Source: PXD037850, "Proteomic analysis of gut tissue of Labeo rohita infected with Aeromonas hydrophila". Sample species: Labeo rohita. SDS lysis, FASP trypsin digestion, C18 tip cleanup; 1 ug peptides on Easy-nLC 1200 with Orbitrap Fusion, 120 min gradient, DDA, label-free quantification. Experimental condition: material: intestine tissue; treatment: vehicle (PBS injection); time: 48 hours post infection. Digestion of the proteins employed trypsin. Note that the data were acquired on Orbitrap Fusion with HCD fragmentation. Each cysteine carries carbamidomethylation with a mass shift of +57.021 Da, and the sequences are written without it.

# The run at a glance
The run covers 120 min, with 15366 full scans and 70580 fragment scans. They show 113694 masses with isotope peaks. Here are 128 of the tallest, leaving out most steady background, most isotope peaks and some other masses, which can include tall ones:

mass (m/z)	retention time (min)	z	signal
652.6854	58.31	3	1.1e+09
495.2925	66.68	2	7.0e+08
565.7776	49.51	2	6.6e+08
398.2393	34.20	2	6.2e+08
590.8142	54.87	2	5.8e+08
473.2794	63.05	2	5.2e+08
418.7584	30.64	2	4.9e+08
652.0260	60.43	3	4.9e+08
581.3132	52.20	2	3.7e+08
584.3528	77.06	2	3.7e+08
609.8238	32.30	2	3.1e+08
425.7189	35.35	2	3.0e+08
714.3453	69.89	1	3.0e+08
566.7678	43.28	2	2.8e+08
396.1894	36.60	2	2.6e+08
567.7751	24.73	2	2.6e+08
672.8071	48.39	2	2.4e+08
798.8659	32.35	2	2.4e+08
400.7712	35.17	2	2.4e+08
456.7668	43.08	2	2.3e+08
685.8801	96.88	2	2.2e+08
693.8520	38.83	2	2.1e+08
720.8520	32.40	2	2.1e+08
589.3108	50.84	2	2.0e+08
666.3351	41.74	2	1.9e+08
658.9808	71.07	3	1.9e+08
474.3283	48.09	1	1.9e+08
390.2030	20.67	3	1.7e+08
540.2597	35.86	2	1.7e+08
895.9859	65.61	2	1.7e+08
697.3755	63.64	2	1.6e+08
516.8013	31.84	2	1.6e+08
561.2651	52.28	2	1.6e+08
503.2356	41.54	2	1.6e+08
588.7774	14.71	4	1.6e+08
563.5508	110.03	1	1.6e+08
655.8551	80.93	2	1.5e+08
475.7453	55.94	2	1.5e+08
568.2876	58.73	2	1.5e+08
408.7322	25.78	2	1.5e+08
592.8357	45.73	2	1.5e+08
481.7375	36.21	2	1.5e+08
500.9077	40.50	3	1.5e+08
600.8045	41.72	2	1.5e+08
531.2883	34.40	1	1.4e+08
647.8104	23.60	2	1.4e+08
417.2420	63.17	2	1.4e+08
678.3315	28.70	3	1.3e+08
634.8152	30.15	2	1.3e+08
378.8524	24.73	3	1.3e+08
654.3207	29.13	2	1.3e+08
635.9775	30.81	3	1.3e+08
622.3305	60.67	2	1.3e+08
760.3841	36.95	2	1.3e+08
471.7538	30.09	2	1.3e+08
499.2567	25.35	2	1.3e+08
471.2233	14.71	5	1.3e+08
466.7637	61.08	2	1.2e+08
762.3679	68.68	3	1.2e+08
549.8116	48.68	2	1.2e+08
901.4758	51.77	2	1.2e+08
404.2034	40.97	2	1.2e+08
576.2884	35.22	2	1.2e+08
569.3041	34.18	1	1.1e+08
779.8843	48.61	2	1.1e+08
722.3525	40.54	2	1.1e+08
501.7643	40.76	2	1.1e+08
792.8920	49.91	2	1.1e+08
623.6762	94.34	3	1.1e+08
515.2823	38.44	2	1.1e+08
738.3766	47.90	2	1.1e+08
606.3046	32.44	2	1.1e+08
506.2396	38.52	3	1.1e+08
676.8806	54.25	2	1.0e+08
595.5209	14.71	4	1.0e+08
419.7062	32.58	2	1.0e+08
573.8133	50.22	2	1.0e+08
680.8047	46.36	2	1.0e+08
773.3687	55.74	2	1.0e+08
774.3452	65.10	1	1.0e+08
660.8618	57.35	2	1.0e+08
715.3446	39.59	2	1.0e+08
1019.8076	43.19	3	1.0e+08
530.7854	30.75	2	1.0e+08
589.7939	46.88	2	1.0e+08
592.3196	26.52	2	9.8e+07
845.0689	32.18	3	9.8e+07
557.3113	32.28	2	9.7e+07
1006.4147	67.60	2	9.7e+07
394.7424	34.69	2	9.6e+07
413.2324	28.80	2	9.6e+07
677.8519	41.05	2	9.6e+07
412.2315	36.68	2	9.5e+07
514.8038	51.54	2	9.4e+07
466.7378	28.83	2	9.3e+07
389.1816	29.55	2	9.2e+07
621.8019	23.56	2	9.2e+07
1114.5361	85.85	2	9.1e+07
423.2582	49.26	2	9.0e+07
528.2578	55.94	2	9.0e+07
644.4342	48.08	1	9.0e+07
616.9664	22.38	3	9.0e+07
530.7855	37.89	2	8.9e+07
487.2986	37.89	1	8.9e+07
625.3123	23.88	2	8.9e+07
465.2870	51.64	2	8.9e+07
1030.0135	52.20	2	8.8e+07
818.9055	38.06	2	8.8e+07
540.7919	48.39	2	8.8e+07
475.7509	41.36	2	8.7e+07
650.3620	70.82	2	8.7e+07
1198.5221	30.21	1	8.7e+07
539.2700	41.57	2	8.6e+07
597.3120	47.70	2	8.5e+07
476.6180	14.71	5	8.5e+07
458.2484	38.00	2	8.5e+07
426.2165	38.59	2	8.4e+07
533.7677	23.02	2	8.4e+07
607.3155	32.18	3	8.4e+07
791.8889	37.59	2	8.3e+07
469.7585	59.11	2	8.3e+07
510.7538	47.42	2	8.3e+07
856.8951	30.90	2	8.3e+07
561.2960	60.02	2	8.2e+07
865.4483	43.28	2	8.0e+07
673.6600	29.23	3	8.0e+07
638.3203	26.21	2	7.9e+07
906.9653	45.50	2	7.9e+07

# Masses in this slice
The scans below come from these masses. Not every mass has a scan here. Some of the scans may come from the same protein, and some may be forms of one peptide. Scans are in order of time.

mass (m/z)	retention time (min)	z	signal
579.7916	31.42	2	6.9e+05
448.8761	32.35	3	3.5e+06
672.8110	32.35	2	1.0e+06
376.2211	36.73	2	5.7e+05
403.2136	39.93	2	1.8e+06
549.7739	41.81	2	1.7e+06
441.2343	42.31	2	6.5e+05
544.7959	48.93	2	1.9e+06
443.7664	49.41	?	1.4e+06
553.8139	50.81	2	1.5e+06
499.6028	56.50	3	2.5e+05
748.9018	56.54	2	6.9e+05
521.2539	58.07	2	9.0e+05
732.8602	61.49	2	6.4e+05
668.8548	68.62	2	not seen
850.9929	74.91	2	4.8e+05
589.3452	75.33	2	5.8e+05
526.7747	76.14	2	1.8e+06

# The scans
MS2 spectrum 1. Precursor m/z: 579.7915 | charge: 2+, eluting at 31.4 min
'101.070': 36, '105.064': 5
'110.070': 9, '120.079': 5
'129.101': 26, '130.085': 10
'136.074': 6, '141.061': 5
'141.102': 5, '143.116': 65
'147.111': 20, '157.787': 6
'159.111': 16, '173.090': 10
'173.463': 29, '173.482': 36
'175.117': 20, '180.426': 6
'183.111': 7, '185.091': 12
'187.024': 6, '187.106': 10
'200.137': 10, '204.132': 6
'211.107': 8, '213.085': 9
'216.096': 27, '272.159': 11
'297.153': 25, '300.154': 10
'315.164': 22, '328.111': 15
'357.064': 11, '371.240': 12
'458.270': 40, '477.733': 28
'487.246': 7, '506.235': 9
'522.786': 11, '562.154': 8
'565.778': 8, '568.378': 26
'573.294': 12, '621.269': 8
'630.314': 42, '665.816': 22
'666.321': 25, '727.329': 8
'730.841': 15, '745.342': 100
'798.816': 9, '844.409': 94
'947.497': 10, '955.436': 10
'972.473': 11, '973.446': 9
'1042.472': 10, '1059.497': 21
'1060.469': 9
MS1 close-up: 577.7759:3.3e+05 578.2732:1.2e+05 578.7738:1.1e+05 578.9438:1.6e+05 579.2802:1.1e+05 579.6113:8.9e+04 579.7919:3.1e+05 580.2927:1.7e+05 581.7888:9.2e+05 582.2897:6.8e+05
Suggested sequence: VSQVDGDSPVR - firm
Interpreted peaks: 175.12: y1+; 371.24: y3+; 458.27: y4+; 573.29: y5+; 630.31: y6+; 745.34: y7+; 844.41: y8+; 972.47: y9+; 1059.50: y10+; 187.11: b2+; 315.16: b3+; 727.33: y7-H2O+; 955.44: y9-NH3+; 477.73: y9-H2O++; 1042.47: y10-NH3+; 297.15: b3-H2O+; 159.11: a2+; 185.09: int. SP; 216.10: int. SQ; 101.07: immonium Q

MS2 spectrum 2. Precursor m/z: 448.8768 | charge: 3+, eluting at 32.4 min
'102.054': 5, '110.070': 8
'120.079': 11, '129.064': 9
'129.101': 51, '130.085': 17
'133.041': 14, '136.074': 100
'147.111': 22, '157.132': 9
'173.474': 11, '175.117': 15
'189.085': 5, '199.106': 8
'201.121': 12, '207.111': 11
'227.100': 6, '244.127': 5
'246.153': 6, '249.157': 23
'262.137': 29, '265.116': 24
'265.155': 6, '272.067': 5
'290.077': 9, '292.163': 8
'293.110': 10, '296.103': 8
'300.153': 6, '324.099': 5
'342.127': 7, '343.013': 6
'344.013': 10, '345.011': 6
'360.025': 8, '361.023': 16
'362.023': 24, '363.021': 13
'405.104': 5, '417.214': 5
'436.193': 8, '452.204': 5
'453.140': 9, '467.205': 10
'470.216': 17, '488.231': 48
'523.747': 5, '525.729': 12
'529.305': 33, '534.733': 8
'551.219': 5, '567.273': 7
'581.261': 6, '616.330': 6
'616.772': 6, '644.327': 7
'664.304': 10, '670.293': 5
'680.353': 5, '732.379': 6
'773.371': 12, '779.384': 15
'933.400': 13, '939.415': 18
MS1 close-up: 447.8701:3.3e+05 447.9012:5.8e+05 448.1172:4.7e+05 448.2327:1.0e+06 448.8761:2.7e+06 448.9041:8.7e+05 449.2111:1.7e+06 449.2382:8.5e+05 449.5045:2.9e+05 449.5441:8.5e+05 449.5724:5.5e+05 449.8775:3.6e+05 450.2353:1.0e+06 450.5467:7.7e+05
Suggested sequence: LYECYKPEDK - firm
Interpreted peaks: 147.11: y1+; 262.14: y2+; 488.23: y4+; 616.33: y5+; 779.38: y6+; 939.42: y7+; 470.22: y7++; 534.73: y8++; 129.10: y1-H2O+; 130.09: y1-NH3+; 244.13: y2-H2O+; 300.15: y5-NH3++; 525.73: y8-H2O++; 249.16: a2+; 342.13: int. PED; 453.14: int. YEC; 102.05: immonium E; 133.04: immonium C(cam); 136.07: immonium Y

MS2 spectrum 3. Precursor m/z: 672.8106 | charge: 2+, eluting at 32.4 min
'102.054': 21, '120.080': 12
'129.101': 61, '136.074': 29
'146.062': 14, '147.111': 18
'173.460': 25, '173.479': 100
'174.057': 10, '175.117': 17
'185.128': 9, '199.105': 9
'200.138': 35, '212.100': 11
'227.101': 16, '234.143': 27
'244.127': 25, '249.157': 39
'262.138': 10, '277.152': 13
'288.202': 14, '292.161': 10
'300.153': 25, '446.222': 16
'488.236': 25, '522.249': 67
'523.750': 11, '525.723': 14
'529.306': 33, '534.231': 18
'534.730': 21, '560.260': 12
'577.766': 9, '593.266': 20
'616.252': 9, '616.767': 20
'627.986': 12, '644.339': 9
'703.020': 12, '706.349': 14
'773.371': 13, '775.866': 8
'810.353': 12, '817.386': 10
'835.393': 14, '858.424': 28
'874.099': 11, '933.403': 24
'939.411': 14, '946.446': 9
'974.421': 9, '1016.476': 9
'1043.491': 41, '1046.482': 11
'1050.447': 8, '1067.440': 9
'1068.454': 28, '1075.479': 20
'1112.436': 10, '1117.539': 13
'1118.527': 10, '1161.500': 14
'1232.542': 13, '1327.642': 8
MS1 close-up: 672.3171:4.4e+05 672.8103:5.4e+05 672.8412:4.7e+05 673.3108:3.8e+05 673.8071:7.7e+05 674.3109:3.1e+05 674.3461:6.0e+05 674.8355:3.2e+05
Same neutral mass as scan 2, in a different charge state and at about the same time. Shared peaks include scan 2's y1+, y2+, y4+, y7+ and y8++.
Suggested sequence: LYECYKPEDK - firm
Interpreted peaks: 147.11: y1+; 262.14: y2+; 488.24: y4+; 939.41: y7+; 1068.45: y8+; 534.73: y8++; 616.25: y9++; 277.15: b2+; 129.10: y1-H2O+; 244.13: y2-H2O+; 300.15: y5-NH3++; 1050.45: y8-H2O+; 525.72: y8-H2O++; 249.16: a2+; 102.05: immonium E; 136.07: immonium Y

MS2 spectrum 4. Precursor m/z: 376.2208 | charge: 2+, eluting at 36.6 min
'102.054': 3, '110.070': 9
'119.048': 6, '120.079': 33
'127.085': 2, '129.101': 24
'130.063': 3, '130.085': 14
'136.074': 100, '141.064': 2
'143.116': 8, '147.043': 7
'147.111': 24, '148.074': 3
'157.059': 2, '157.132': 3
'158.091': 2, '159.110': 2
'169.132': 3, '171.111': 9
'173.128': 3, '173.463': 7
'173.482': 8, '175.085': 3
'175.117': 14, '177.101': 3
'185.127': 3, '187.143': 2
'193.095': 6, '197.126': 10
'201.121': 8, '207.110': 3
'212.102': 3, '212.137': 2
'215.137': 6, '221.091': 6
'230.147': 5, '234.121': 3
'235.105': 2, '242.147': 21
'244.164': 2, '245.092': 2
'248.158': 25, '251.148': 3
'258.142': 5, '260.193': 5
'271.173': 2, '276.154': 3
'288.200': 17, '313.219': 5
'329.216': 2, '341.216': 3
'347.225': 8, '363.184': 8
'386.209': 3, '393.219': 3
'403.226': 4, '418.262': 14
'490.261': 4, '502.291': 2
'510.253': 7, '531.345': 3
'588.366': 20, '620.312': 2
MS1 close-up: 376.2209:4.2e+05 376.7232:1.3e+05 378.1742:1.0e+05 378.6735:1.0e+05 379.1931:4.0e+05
Suggested sequence: YGIAVTK - firm
Interpreted peaks: 147.11: y1+; 248.16: y2+; 347.23: y3+; 418.26: y4+; 531.35: y5+; 588.37: y6+; 221.09: b2+; 129.10: y1-H2O+; 130.09: y1-NH3+; 230.15: y2-H2O+; 329.22: y3-H2O+; 201.12: y4-NH3++; 193.10: a2+; 143.12: int. GI-CO; 157.13: int. IA-CO; 171.11: int. GI; 185.13: int. IA; 242.15: int. GIA; 341.22: int. GIAV; 136.07: immonium Y

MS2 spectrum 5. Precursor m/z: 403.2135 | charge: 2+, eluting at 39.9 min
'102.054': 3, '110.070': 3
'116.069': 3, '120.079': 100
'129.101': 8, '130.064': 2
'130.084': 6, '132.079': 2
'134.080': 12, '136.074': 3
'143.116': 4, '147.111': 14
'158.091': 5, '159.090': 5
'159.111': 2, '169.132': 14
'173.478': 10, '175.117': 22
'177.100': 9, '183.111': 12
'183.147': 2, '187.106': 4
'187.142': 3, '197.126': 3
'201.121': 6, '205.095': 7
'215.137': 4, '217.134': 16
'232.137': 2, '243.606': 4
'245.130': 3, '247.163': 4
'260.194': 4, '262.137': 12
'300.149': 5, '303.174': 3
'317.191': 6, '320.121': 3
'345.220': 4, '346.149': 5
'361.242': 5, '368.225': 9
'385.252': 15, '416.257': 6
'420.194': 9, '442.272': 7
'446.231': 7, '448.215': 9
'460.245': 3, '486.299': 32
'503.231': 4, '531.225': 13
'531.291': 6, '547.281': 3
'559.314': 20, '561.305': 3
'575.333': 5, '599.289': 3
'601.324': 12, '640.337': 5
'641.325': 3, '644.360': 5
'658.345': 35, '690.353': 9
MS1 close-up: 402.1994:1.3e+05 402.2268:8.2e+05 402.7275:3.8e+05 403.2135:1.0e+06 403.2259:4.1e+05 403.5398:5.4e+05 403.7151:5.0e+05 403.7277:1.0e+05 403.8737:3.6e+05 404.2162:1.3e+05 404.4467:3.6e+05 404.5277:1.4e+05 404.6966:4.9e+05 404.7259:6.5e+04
Suggested sequence: FGDTPLR - firm
Interpreted peaks: 175.12: y1+; 385.25: y3+; 486.30: y4+; 601.32: y5+; 658.35: y6+; 205.10: b2+; 320.12: b3+; 158.09: y1-NH3+; 368.23: y3-NH3+; 640.34: y6-H2O+; 641.33: y6-NH3+; 177.10: a2+; 120.08: immonium F
Probably mixed in: IMLEAAR (2+), giving 245.13: b2+; 317.19: y3+; 446.23: y4+; 559.31: y5+; 690.35: y6+

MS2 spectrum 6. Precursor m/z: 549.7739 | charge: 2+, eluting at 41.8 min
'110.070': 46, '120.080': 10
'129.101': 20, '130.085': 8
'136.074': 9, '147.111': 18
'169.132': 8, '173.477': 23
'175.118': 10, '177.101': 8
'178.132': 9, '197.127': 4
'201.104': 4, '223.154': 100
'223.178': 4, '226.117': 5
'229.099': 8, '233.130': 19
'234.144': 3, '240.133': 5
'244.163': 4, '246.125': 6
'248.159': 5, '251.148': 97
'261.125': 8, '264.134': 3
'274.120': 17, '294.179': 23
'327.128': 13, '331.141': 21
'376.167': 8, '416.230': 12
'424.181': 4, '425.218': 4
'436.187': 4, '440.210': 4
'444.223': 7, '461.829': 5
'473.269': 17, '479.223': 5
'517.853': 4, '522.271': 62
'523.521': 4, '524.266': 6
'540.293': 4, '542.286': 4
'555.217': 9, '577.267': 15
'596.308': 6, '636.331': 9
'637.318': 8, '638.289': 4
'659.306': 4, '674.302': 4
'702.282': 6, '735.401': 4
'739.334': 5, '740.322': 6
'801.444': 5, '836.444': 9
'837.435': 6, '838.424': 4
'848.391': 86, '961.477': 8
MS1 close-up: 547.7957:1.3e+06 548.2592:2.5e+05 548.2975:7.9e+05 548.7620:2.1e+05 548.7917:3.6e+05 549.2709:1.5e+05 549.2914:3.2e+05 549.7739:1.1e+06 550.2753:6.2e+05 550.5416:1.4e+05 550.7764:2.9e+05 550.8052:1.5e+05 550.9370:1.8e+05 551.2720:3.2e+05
Suggested sequence: HLPNDPMFK - firm
Interpreted peaks: 147.11: y1+; 294.18: y2+; 425.22: y3+; 522.27: y4+; 848.39: y7+; 961.48: y8+; 251.15: b2+; 577.27: b5+; 129.10: y1-H2O+; 130.09: y1-NH3+; 223.15: a2+; 201.10: int. PM-CO; 229.10: int. PM; 327.13: int. PND; 376.17: int. PMF; 424.18: int. PNDP; 440.21: int. LPND; 555.22: int. PNDPM; 702.28: int. PNDPMF; 110.07: immonium H; 120.08: immonium F
Probably mixed in: M(+15.99)LTVYPQTK (2+), giving 248.16: y2+; 261.13: b2+; 473.27: y4+; 636.33: y5+; 735.40: y6+; 836.44: y7+

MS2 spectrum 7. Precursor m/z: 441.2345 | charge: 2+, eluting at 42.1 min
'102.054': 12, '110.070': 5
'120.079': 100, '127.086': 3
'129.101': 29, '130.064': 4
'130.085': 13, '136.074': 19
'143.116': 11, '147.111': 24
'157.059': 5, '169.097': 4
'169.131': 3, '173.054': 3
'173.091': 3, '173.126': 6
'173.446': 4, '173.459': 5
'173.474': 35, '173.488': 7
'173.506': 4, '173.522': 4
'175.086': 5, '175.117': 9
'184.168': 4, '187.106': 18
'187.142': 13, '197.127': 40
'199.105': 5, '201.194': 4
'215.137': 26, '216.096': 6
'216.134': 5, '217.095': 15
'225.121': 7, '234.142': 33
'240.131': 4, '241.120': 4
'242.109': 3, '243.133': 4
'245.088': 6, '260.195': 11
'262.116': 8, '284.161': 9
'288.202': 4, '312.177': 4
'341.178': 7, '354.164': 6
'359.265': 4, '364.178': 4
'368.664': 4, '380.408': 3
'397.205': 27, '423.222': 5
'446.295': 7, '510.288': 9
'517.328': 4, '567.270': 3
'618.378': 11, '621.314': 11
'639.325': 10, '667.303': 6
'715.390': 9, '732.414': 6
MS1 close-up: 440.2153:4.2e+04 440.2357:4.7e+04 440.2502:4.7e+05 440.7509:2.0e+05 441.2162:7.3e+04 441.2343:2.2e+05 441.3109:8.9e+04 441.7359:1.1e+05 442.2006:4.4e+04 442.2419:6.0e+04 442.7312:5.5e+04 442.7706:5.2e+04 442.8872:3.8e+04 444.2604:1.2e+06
Suggested sequence: ELEIYSK - good
Interpreted peaks: 147.11: y1+; 234.14: y2+; 397.21: y3+; 510.29: y4+; 639.33: y5+; 243.13: b2+; 129.10: y1-H2O+; 130.09: y1-NH3+; 216.13: y2-H2O+; 621.31: y5-H2O+; 225.12: b2-H2O+; 354.16: b3-H2O+; 102.05: a1+; 215.14: a2+; 136.07: immonium Y

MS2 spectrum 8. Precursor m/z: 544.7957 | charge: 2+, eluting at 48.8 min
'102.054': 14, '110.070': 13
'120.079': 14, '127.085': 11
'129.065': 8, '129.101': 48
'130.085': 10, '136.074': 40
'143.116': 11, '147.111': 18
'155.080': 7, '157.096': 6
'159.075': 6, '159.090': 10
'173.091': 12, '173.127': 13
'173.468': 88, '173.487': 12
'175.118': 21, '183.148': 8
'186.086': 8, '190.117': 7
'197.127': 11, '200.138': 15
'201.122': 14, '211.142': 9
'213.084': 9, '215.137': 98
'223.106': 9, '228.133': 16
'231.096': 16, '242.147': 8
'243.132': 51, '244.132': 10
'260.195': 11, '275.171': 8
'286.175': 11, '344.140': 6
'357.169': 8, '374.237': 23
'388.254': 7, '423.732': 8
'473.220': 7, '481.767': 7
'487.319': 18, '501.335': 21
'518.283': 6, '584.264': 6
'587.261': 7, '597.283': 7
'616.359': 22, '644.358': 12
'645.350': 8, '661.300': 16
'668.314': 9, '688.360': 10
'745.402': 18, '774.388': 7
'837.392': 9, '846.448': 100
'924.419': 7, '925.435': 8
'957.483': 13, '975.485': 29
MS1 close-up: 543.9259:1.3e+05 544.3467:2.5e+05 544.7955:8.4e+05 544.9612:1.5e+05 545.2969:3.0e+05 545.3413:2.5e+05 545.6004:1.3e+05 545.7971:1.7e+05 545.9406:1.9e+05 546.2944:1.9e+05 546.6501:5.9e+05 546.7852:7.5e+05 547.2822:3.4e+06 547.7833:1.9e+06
Suggested sequence: LETEEINLK - firm
Interpreted peaks: 147.11: y1+; 260.20: y2+; 374.24: y3+; 487.32: y4+; 616.36: y5+; 745.40: y6+; 846.45: y7+; 423.73: y7++; 975.49: y8+; 243.13: b2+; 473.22: b4+; 129.10: y1-H2O+; 130.09: y1-NH3+; 957.48: y8-H2O+; 925.44: b8-NH3+; 215.14: a2+; 200.14: int. IN-CO; 213.08: int. ET-H2O; 228.13: int. IN; 231.10: int. ET; 102.05: immonium E

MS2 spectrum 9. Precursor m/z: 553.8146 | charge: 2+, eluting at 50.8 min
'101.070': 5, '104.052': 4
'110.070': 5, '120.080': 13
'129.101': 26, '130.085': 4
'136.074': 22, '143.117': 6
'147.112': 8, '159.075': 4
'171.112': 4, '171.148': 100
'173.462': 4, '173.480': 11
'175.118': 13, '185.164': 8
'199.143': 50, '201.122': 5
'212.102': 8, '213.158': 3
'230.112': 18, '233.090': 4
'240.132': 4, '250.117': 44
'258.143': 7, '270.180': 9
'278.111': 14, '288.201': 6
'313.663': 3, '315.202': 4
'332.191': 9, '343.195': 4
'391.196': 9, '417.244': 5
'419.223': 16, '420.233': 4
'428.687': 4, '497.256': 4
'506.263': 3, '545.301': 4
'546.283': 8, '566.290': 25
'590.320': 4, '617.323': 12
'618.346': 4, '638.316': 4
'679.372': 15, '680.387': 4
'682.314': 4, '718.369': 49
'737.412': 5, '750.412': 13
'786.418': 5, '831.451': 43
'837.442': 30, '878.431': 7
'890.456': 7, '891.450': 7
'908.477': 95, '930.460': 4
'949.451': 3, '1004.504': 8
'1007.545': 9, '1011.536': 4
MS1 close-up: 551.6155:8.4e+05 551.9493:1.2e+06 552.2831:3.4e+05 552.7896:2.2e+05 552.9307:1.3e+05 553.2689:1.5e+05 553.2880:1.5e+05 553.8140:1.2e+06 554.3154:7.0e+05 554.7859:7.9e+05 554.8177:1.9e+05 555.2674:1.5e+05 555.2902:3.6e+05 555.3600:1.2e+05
Suggested sequence: VVASAIFSGQK - firm
Interpreted peaks: 147.11: y1+; 332.19: y3+; 419.22: y4+; 566.29: y5+; 679.37: y6+; 750.41: y7+; 837.44: y8+; 908.48: y9+; 1007.55: y10+; 199.14: b2+; 270.18: b3+; 129.10: y1-H2O+; 130.09: y1-NH3+; 258.14: y2-NH3+; 891.45: y9-NH3+; 171.15: a2+; 545.30: precursor-NH3++; 143.12: int. VA-CO; 159.08: int. AS; 171.11: int. VA; 212.10: int. ASA-H2O; 230.11: int. ASA; 343.20: int. ASAI; 101.07: immonium Q; 120.08: immonium F
Probably mixed in: NYITAEELR (2+), giving 175.12: y1+; 278.11: b2+; 288.20: y2+; 391.20: b3+; 417.24: y3+; 546.28: y4+; 617.32: y5+; 718.37: y6+; 831.45: y7+

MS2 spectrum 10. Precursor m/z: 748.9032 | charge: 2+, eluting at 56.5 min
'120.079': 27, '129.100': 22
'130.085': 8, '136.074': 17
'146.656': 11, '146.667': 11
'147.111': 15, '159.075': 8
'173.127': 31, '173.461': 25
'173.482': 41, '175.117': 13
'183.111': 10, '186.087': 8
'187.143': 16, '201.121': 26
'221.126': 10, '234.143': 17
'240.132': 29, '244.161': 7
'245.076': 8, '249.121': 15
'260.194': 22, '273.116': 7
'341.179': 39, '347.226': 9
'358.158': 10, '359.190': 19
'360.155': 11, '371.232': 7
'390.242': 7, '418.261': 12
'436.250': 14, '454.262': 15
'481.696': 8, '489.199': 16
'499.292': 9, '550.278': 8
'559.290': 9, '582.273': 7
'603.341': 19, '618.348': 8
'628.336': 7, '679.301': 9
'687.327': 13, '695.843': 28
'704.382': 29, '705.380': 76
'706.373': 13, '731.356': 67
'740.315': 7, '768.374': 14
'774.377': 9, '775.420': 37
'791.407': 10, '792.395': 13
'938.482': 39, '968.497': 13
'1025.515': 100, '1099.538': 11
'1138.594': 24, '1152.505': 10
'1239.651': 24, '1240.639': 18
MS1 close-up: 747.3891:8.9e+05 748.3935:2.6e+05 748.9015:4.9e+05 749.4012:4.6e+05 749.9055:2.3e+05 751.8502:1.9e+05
Suggested sequence: GTVTISYATGQALSK - firm
Interpreted peaks: 147.11: y1+; 234.14: y2+; 347.23: y3+; 418.26: y4+; 603.34: y6+; 704.38: y7+; 775.42: y8+; 938.48: y9+; 1025.52: y10+; 1138.59: y11+; 1239.65: y12+; 159.08: b2+; 359.19: b4+; 129.10: y1-H2O+; 130.09: y1-NH3+; 240.13: b3-H2O+; 341.18: b4-H2O+; 454.26: b5-H2O+; 136.07: immonium Y

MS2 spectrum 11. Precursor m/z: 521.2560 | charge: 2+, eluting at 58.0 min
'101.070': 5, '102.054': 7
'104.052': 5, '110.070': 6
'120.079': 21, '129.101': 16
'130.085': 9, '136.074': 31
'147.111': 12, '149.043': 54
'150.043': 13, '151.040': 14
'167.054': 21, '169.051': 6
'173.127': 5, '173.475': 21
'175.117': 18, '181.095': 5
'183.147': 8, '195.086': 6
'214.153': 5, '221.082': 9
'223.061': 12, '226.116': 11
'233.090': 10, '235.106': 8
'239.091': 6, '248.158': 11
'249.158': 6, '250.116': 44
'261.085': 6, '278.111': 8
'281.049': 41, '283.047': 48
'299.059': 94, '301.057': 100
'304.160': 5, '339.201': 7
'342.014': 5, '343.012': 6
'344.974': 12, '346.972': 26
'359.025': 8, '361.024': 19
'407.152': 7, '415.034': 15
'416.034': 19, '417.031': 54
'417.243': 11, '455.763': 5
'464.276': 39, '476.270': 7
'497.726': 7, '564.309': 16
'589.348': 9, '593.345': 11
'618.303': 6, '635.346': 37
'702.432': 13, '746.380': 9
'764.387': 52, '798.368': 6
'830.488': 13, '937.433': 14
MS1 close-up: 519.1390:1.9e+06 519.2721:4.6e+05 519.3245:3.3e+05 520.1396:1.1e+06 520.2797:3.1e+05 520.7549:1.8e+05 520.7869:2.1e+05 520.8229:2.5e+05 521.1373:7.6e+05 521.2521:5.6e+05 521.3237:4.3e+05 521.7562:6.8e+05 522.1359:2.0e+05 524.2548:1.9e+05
Suggested sequence: NYEAFLER - firm
Interpreted peaks: 175.12: y1+; 304.16: y2+; 417.24: y3+; 564.31: y4+; 635.35: y5+; 764.39: y6+; 278.11: b2+; 407.15: b3+; 746.38: y6-H2O+; 261.09: b2-NH3+; 250.12: a2+; 102.05: immonium E; 120.08: immonium F; 136.07: immonium Y

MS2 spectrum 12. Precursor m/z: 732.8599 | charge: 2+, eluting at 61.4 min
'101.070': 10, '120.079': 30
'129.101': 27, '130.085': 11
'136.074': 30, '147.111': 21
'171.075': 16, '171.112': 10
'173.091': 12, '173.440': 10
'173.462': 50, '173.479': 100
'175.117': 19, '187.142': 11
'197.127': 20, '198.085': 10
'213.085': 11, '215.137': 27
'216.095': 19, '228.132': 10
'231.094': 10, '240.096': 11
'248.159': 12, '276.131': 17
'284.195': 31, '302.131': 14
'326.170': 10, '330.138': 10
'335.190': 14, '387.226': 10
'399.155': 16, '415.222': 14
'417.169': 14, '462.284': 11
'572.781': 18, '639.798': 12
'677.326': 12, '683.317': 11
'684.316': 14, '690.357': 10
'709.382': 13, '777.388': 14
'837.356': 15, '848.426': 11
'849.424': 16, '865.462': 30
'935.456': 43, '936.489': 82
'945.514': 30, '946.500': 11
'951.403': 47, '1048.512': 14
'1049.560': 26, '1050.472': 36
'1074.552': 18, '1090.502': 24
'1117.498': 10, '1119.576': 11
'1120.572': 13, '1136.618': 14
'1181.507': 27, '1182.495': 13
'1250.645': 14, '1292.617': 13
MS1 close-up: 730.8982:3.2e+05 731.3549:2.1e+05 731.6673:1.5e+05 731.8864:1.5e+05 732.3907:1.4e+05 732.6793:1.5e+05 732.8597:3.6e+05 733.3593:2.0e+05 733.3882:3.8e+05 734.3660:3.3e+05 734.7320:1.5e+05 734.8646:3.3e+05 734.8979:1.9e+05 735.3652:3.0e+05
Suggested sequence: GLIMVNCTQCLR - good
Interpreted peaks: 175.12: y1+; 677.33: y5+; 837.36: y6+; 951.40: y7+; 1050.47: y8+; 1181.51: y9+; 171.11: b2+; 284.20: b3+; 101.07: immonium Q

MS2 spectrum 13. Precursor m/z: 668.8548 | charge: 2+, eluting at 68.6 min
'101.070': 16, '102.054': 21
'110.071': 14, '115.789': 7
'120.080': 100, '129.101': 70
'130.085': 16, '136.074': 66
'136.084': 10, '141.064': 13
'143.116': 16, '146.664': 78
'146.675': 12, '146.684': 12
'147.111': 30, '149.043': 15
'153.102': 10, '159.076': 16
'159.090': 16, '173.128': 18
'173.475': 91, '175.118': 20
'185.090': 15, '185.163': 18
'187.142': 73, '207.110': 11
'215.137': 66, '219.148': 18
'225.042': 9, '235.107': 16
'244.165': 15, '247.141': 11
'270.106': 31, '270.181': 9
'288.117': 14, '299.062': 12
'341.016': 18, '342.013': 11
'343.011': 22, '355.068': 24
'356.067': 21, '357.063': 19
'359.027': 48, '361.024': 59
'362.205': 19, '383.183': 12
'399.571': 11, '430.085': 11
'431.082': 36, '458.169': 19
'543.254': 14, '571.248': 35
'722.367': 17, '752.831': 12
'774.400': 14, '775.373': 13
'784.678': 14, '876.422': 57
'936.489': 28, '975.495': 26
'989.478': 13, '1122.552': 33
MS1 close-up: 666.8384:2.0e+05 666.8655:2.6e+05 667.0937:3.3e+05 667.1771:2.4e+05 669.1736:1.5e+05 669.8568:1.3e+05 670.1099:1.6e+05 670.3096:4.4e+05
Suggested sequence: TLFVTEDALEAK - good
Interpreted peaks: 147.11: y1+; 775.37: y7+; 876.42: y8+; 975.50: y9+; 1122.55: y10+; 215.14: b2+; 362.21: b3+; 129.10: y1-H2O+; 130.09: y1-NH3+; 187.14: a2+; 102.05: immonium E; 120.08: immonium F

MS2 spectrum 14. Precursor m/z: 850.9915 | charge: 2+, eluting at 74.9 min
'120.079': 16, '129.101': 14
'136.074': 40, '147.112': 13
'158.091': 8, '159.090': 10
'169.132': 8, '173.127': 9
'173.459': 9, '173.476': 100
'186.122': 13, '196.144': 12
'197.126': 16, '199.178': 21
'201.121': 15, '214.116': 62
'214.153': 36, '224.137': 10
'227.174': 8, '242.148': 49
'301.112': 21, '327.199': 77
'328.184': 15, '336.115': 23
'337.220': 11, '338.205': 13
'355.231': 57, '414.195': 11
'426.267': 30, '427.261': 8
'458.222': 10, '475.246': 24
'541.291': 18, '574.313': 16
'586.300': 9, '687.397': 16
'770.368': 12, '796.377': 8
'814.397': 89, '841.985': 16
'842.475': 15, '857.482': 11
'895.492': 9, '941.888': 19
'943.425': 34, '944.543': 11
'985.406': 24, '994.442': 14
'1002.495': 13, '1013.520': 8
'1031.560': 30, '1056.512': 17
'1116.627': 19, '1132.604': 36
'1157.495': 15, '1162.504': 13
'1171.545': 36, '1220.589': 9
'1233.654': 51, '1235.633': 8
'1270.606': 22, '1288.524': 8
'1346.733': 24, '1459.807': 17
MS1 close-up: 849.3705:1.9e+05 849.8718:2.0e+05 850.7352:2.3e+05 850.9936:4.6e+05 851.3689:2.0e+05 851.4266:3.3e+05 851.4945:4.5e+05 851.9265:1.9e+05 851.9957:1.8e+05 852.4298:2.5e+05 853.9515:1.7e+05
Suggested sequence: QLLLTTSSAVLVQEAK - firm
Interpreted peaks: 147.11: y1+; 475.25: y4+; 574.31: y5+; 687.40: y6+; 944.54: y9+; 1031.56: y10+; 1132.60: y11+; 1233.65: y12+; 1346.73: y13+; 1459.81: y14+; 242.15: b2+; 355.23: b3+; 129.10: y1-H2O+; 201.12: y2-NH3+; 458.22: y4-NH3+; 224.14: b2-H2O+; 337.22: b3-H2O+; 338.21: b3-NH3+; 214.15: a2+; 841.99: precursor-H2O++; 842.48: precursor-NH3++

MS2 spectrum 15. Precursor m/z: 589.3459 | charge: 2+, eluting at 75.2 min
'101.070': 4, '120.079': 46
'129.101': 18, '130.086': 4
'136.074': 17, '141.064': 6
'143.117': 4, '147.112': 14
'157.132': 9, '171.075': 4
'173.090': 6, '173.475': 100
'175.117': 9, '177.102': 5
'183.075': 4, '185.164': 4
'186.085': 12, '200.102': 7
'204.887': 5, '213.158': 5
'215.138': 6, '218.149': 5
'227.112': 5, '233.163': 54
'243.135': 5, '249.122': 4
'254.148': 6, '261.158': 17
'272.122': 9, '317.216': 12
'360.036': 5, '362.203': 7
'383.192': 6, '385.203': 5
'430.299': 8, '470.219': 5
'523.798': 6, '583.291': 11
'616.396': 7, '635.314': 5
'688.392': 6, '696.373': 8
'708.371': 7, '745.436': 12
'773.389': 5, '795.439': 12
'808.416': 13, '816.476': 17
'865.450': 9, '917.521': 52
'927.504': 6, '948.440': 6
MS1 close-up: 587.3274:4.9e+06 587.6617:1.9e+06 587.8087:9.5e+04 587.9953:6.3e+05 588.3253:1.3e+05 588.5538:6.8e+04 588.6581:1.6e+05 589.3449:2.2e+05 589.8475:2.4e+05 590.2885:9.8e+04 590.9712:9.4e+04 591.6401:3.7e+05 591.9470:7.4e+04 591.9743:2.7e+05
Suggested sequence: LFTAESVIGLK - firm
Interpreted peaks: 147.11: y1+; 317.22: y3+; 430.30: y4+; 616.40: y6+; 745.44: y7+; 816.48: y8+; 917.52: y9+; 261.16: b2+; 362.20: b3+; 129.10: y1-H2O+; 130.09: y1-NH3+; 523.80: y10-H2O++; 233.16: a2+; 173.09: int. TA; 185.16: int. VI-CO; 213.16: int. VI; 249.12: int. FT; 120.08: immonium F

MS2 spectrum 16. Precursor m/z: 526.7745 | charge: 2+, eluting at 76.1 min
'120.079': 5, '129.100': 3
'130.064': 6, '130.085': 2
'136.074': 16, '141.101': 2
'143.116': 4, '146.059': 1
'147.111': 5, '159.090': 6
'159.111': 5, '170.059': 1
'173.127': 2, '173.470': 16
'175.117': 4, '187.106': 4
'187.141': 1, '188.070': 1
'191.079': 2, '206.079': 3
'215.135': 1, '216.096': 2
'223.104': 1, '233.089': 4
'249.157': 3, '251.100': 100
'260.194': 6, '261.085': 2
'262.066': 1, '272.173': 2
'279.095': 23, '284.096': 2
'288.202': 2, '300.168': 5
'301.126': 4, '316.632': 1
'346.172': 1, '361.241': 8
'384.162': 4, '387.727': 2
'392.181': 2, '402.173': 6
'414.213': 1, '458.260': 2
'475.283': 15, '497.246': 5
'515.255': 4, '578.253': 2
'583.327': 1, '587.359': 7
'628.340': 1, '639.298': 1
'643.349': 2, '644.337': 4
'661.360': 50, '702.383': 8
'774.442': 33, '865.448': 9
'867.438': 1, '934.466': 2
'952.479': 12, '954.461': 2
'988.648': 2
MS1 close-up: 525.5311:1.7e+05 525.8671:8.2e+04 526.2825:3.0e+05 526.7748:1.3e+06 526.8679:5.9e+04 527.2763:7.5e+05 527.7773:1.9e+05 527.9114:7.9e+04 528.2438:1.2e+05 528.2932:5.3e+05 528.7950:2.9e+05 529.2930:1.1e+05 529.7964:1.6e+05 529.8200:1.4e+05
Suggested sequence: DYIWNTLK - firm
Interpreted peaks: 147.11: y1+; 260.19: y2+; 361.24: y3+; 475.28: y4+; 661.36: y5+; 774.44: y6+; 387.73: y6++; 279.10: b2+; 392.18: b3+; 578.25: b4+; 129.10: y1-H2O+; 130.09: y1-NH3+; 458.26: y4-NH3+; 643.35: y5-H2O+; 644.34: y5-NH3+; 261.09: b2-H2O+; 251.10: a2+; 187.14: int. TL-CO; 215.14: int. TL; 216.10: int. NT; 272.17: int. IW-CO; 300.17: int. IW; 301.13: int. WN; 384.16: int. WNT-H2O; 402.17: int. WNT; 515.26: int. IWNT; 136.07: immonium Y; 159.09: immonium W

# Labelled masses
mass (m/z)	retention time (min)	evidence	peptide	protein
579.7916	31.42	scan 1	VSQVDGDSPVR	Coatomer subunit delta (A0ABQ8MPB8)
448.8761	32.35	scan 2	LYECYKPEDK	asparaginase (A0A498LWT1)
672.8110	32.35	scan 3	LYECYKPEDK	asparaginase (A0A498LWT1)
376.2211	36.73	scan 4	YGIAVTK	Unconventional myosin-Ic (A0ABQ8MP12)
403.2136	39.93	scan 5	FGDTPLR	asparaginase (A0A498LWT1)
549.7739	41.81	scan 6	HLPNDPMFK	Citrate synthase (A0A498LAX4)
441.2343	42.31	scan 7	ELEIYSK	Unconventional myosin-Ic (A0ABQ8MP12)
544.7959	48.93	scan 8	LETEEINLK	Unconventional myosin-Ic (A0ABQ8MP12)
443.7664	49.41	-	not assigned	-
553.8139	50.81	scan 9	VVASAIFSGQK	Unconventional myosin-Ic (A0ABQ8MP12)
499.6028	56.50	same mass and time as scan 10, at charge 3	GTVTISYATGQALSK	asparaginase (A0A498LWT1)
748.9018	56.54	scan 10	GTVTISYATGQALSK	asparaginase (A0A498LWT1)
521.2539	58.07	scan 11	NYEAFLER	Unconventional myosin-Ic (A0ABQ8MP12)
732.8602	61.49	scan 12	GLIMVNCTQCLR	asparaginase (A0A498LWT1)
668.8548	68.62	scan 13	TLFVTEDALEAK	Unconventional myosin-Ic (A0ABQ8MP12)
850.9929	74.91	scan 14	QLLLTTSSAVLVQEAK	Unconventional myosin-Ic (A0ABQ8MP12)
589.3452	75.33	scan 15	LFTAESVIGLK	Coatomer subunit delta (A0ABQ8MPB8)
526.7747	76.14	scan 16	DYIWNTLK	Citrate synthase (A0A498LAX4)

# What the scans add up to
- Scans 1 and 15: 2 peptides of Coatomer subunit delta (H4Q32_002953, A0ABQ8MPB8). These scans cover residues 347-357 and 496-506 of its 521 residues.
- Scans 2, 3, 5, 10 and 12: 4 peptides of asparaginase (ROHU_030030, A0A498LWT1). These scans cover residues 70-79, 311-337 and 486-492 of its 613 residues.
- Scans 4, 7, 8, 9, 11, 13 and 14: 7 peptides of Unconventional myosin-Ic (H4Q32_002797, A0ABQ8MP12). These scans cover residues 89-95, 665-672, 720-731, 873-883, 899-907, 920-926 and 938-953 of its 1060 residues.
- Scans 6 and 16: 2 peptides of Citrate synthase (ROHU_033388, A0A498LAX4). These scans cover residues 854-861 and 891-899 of its 990 residues.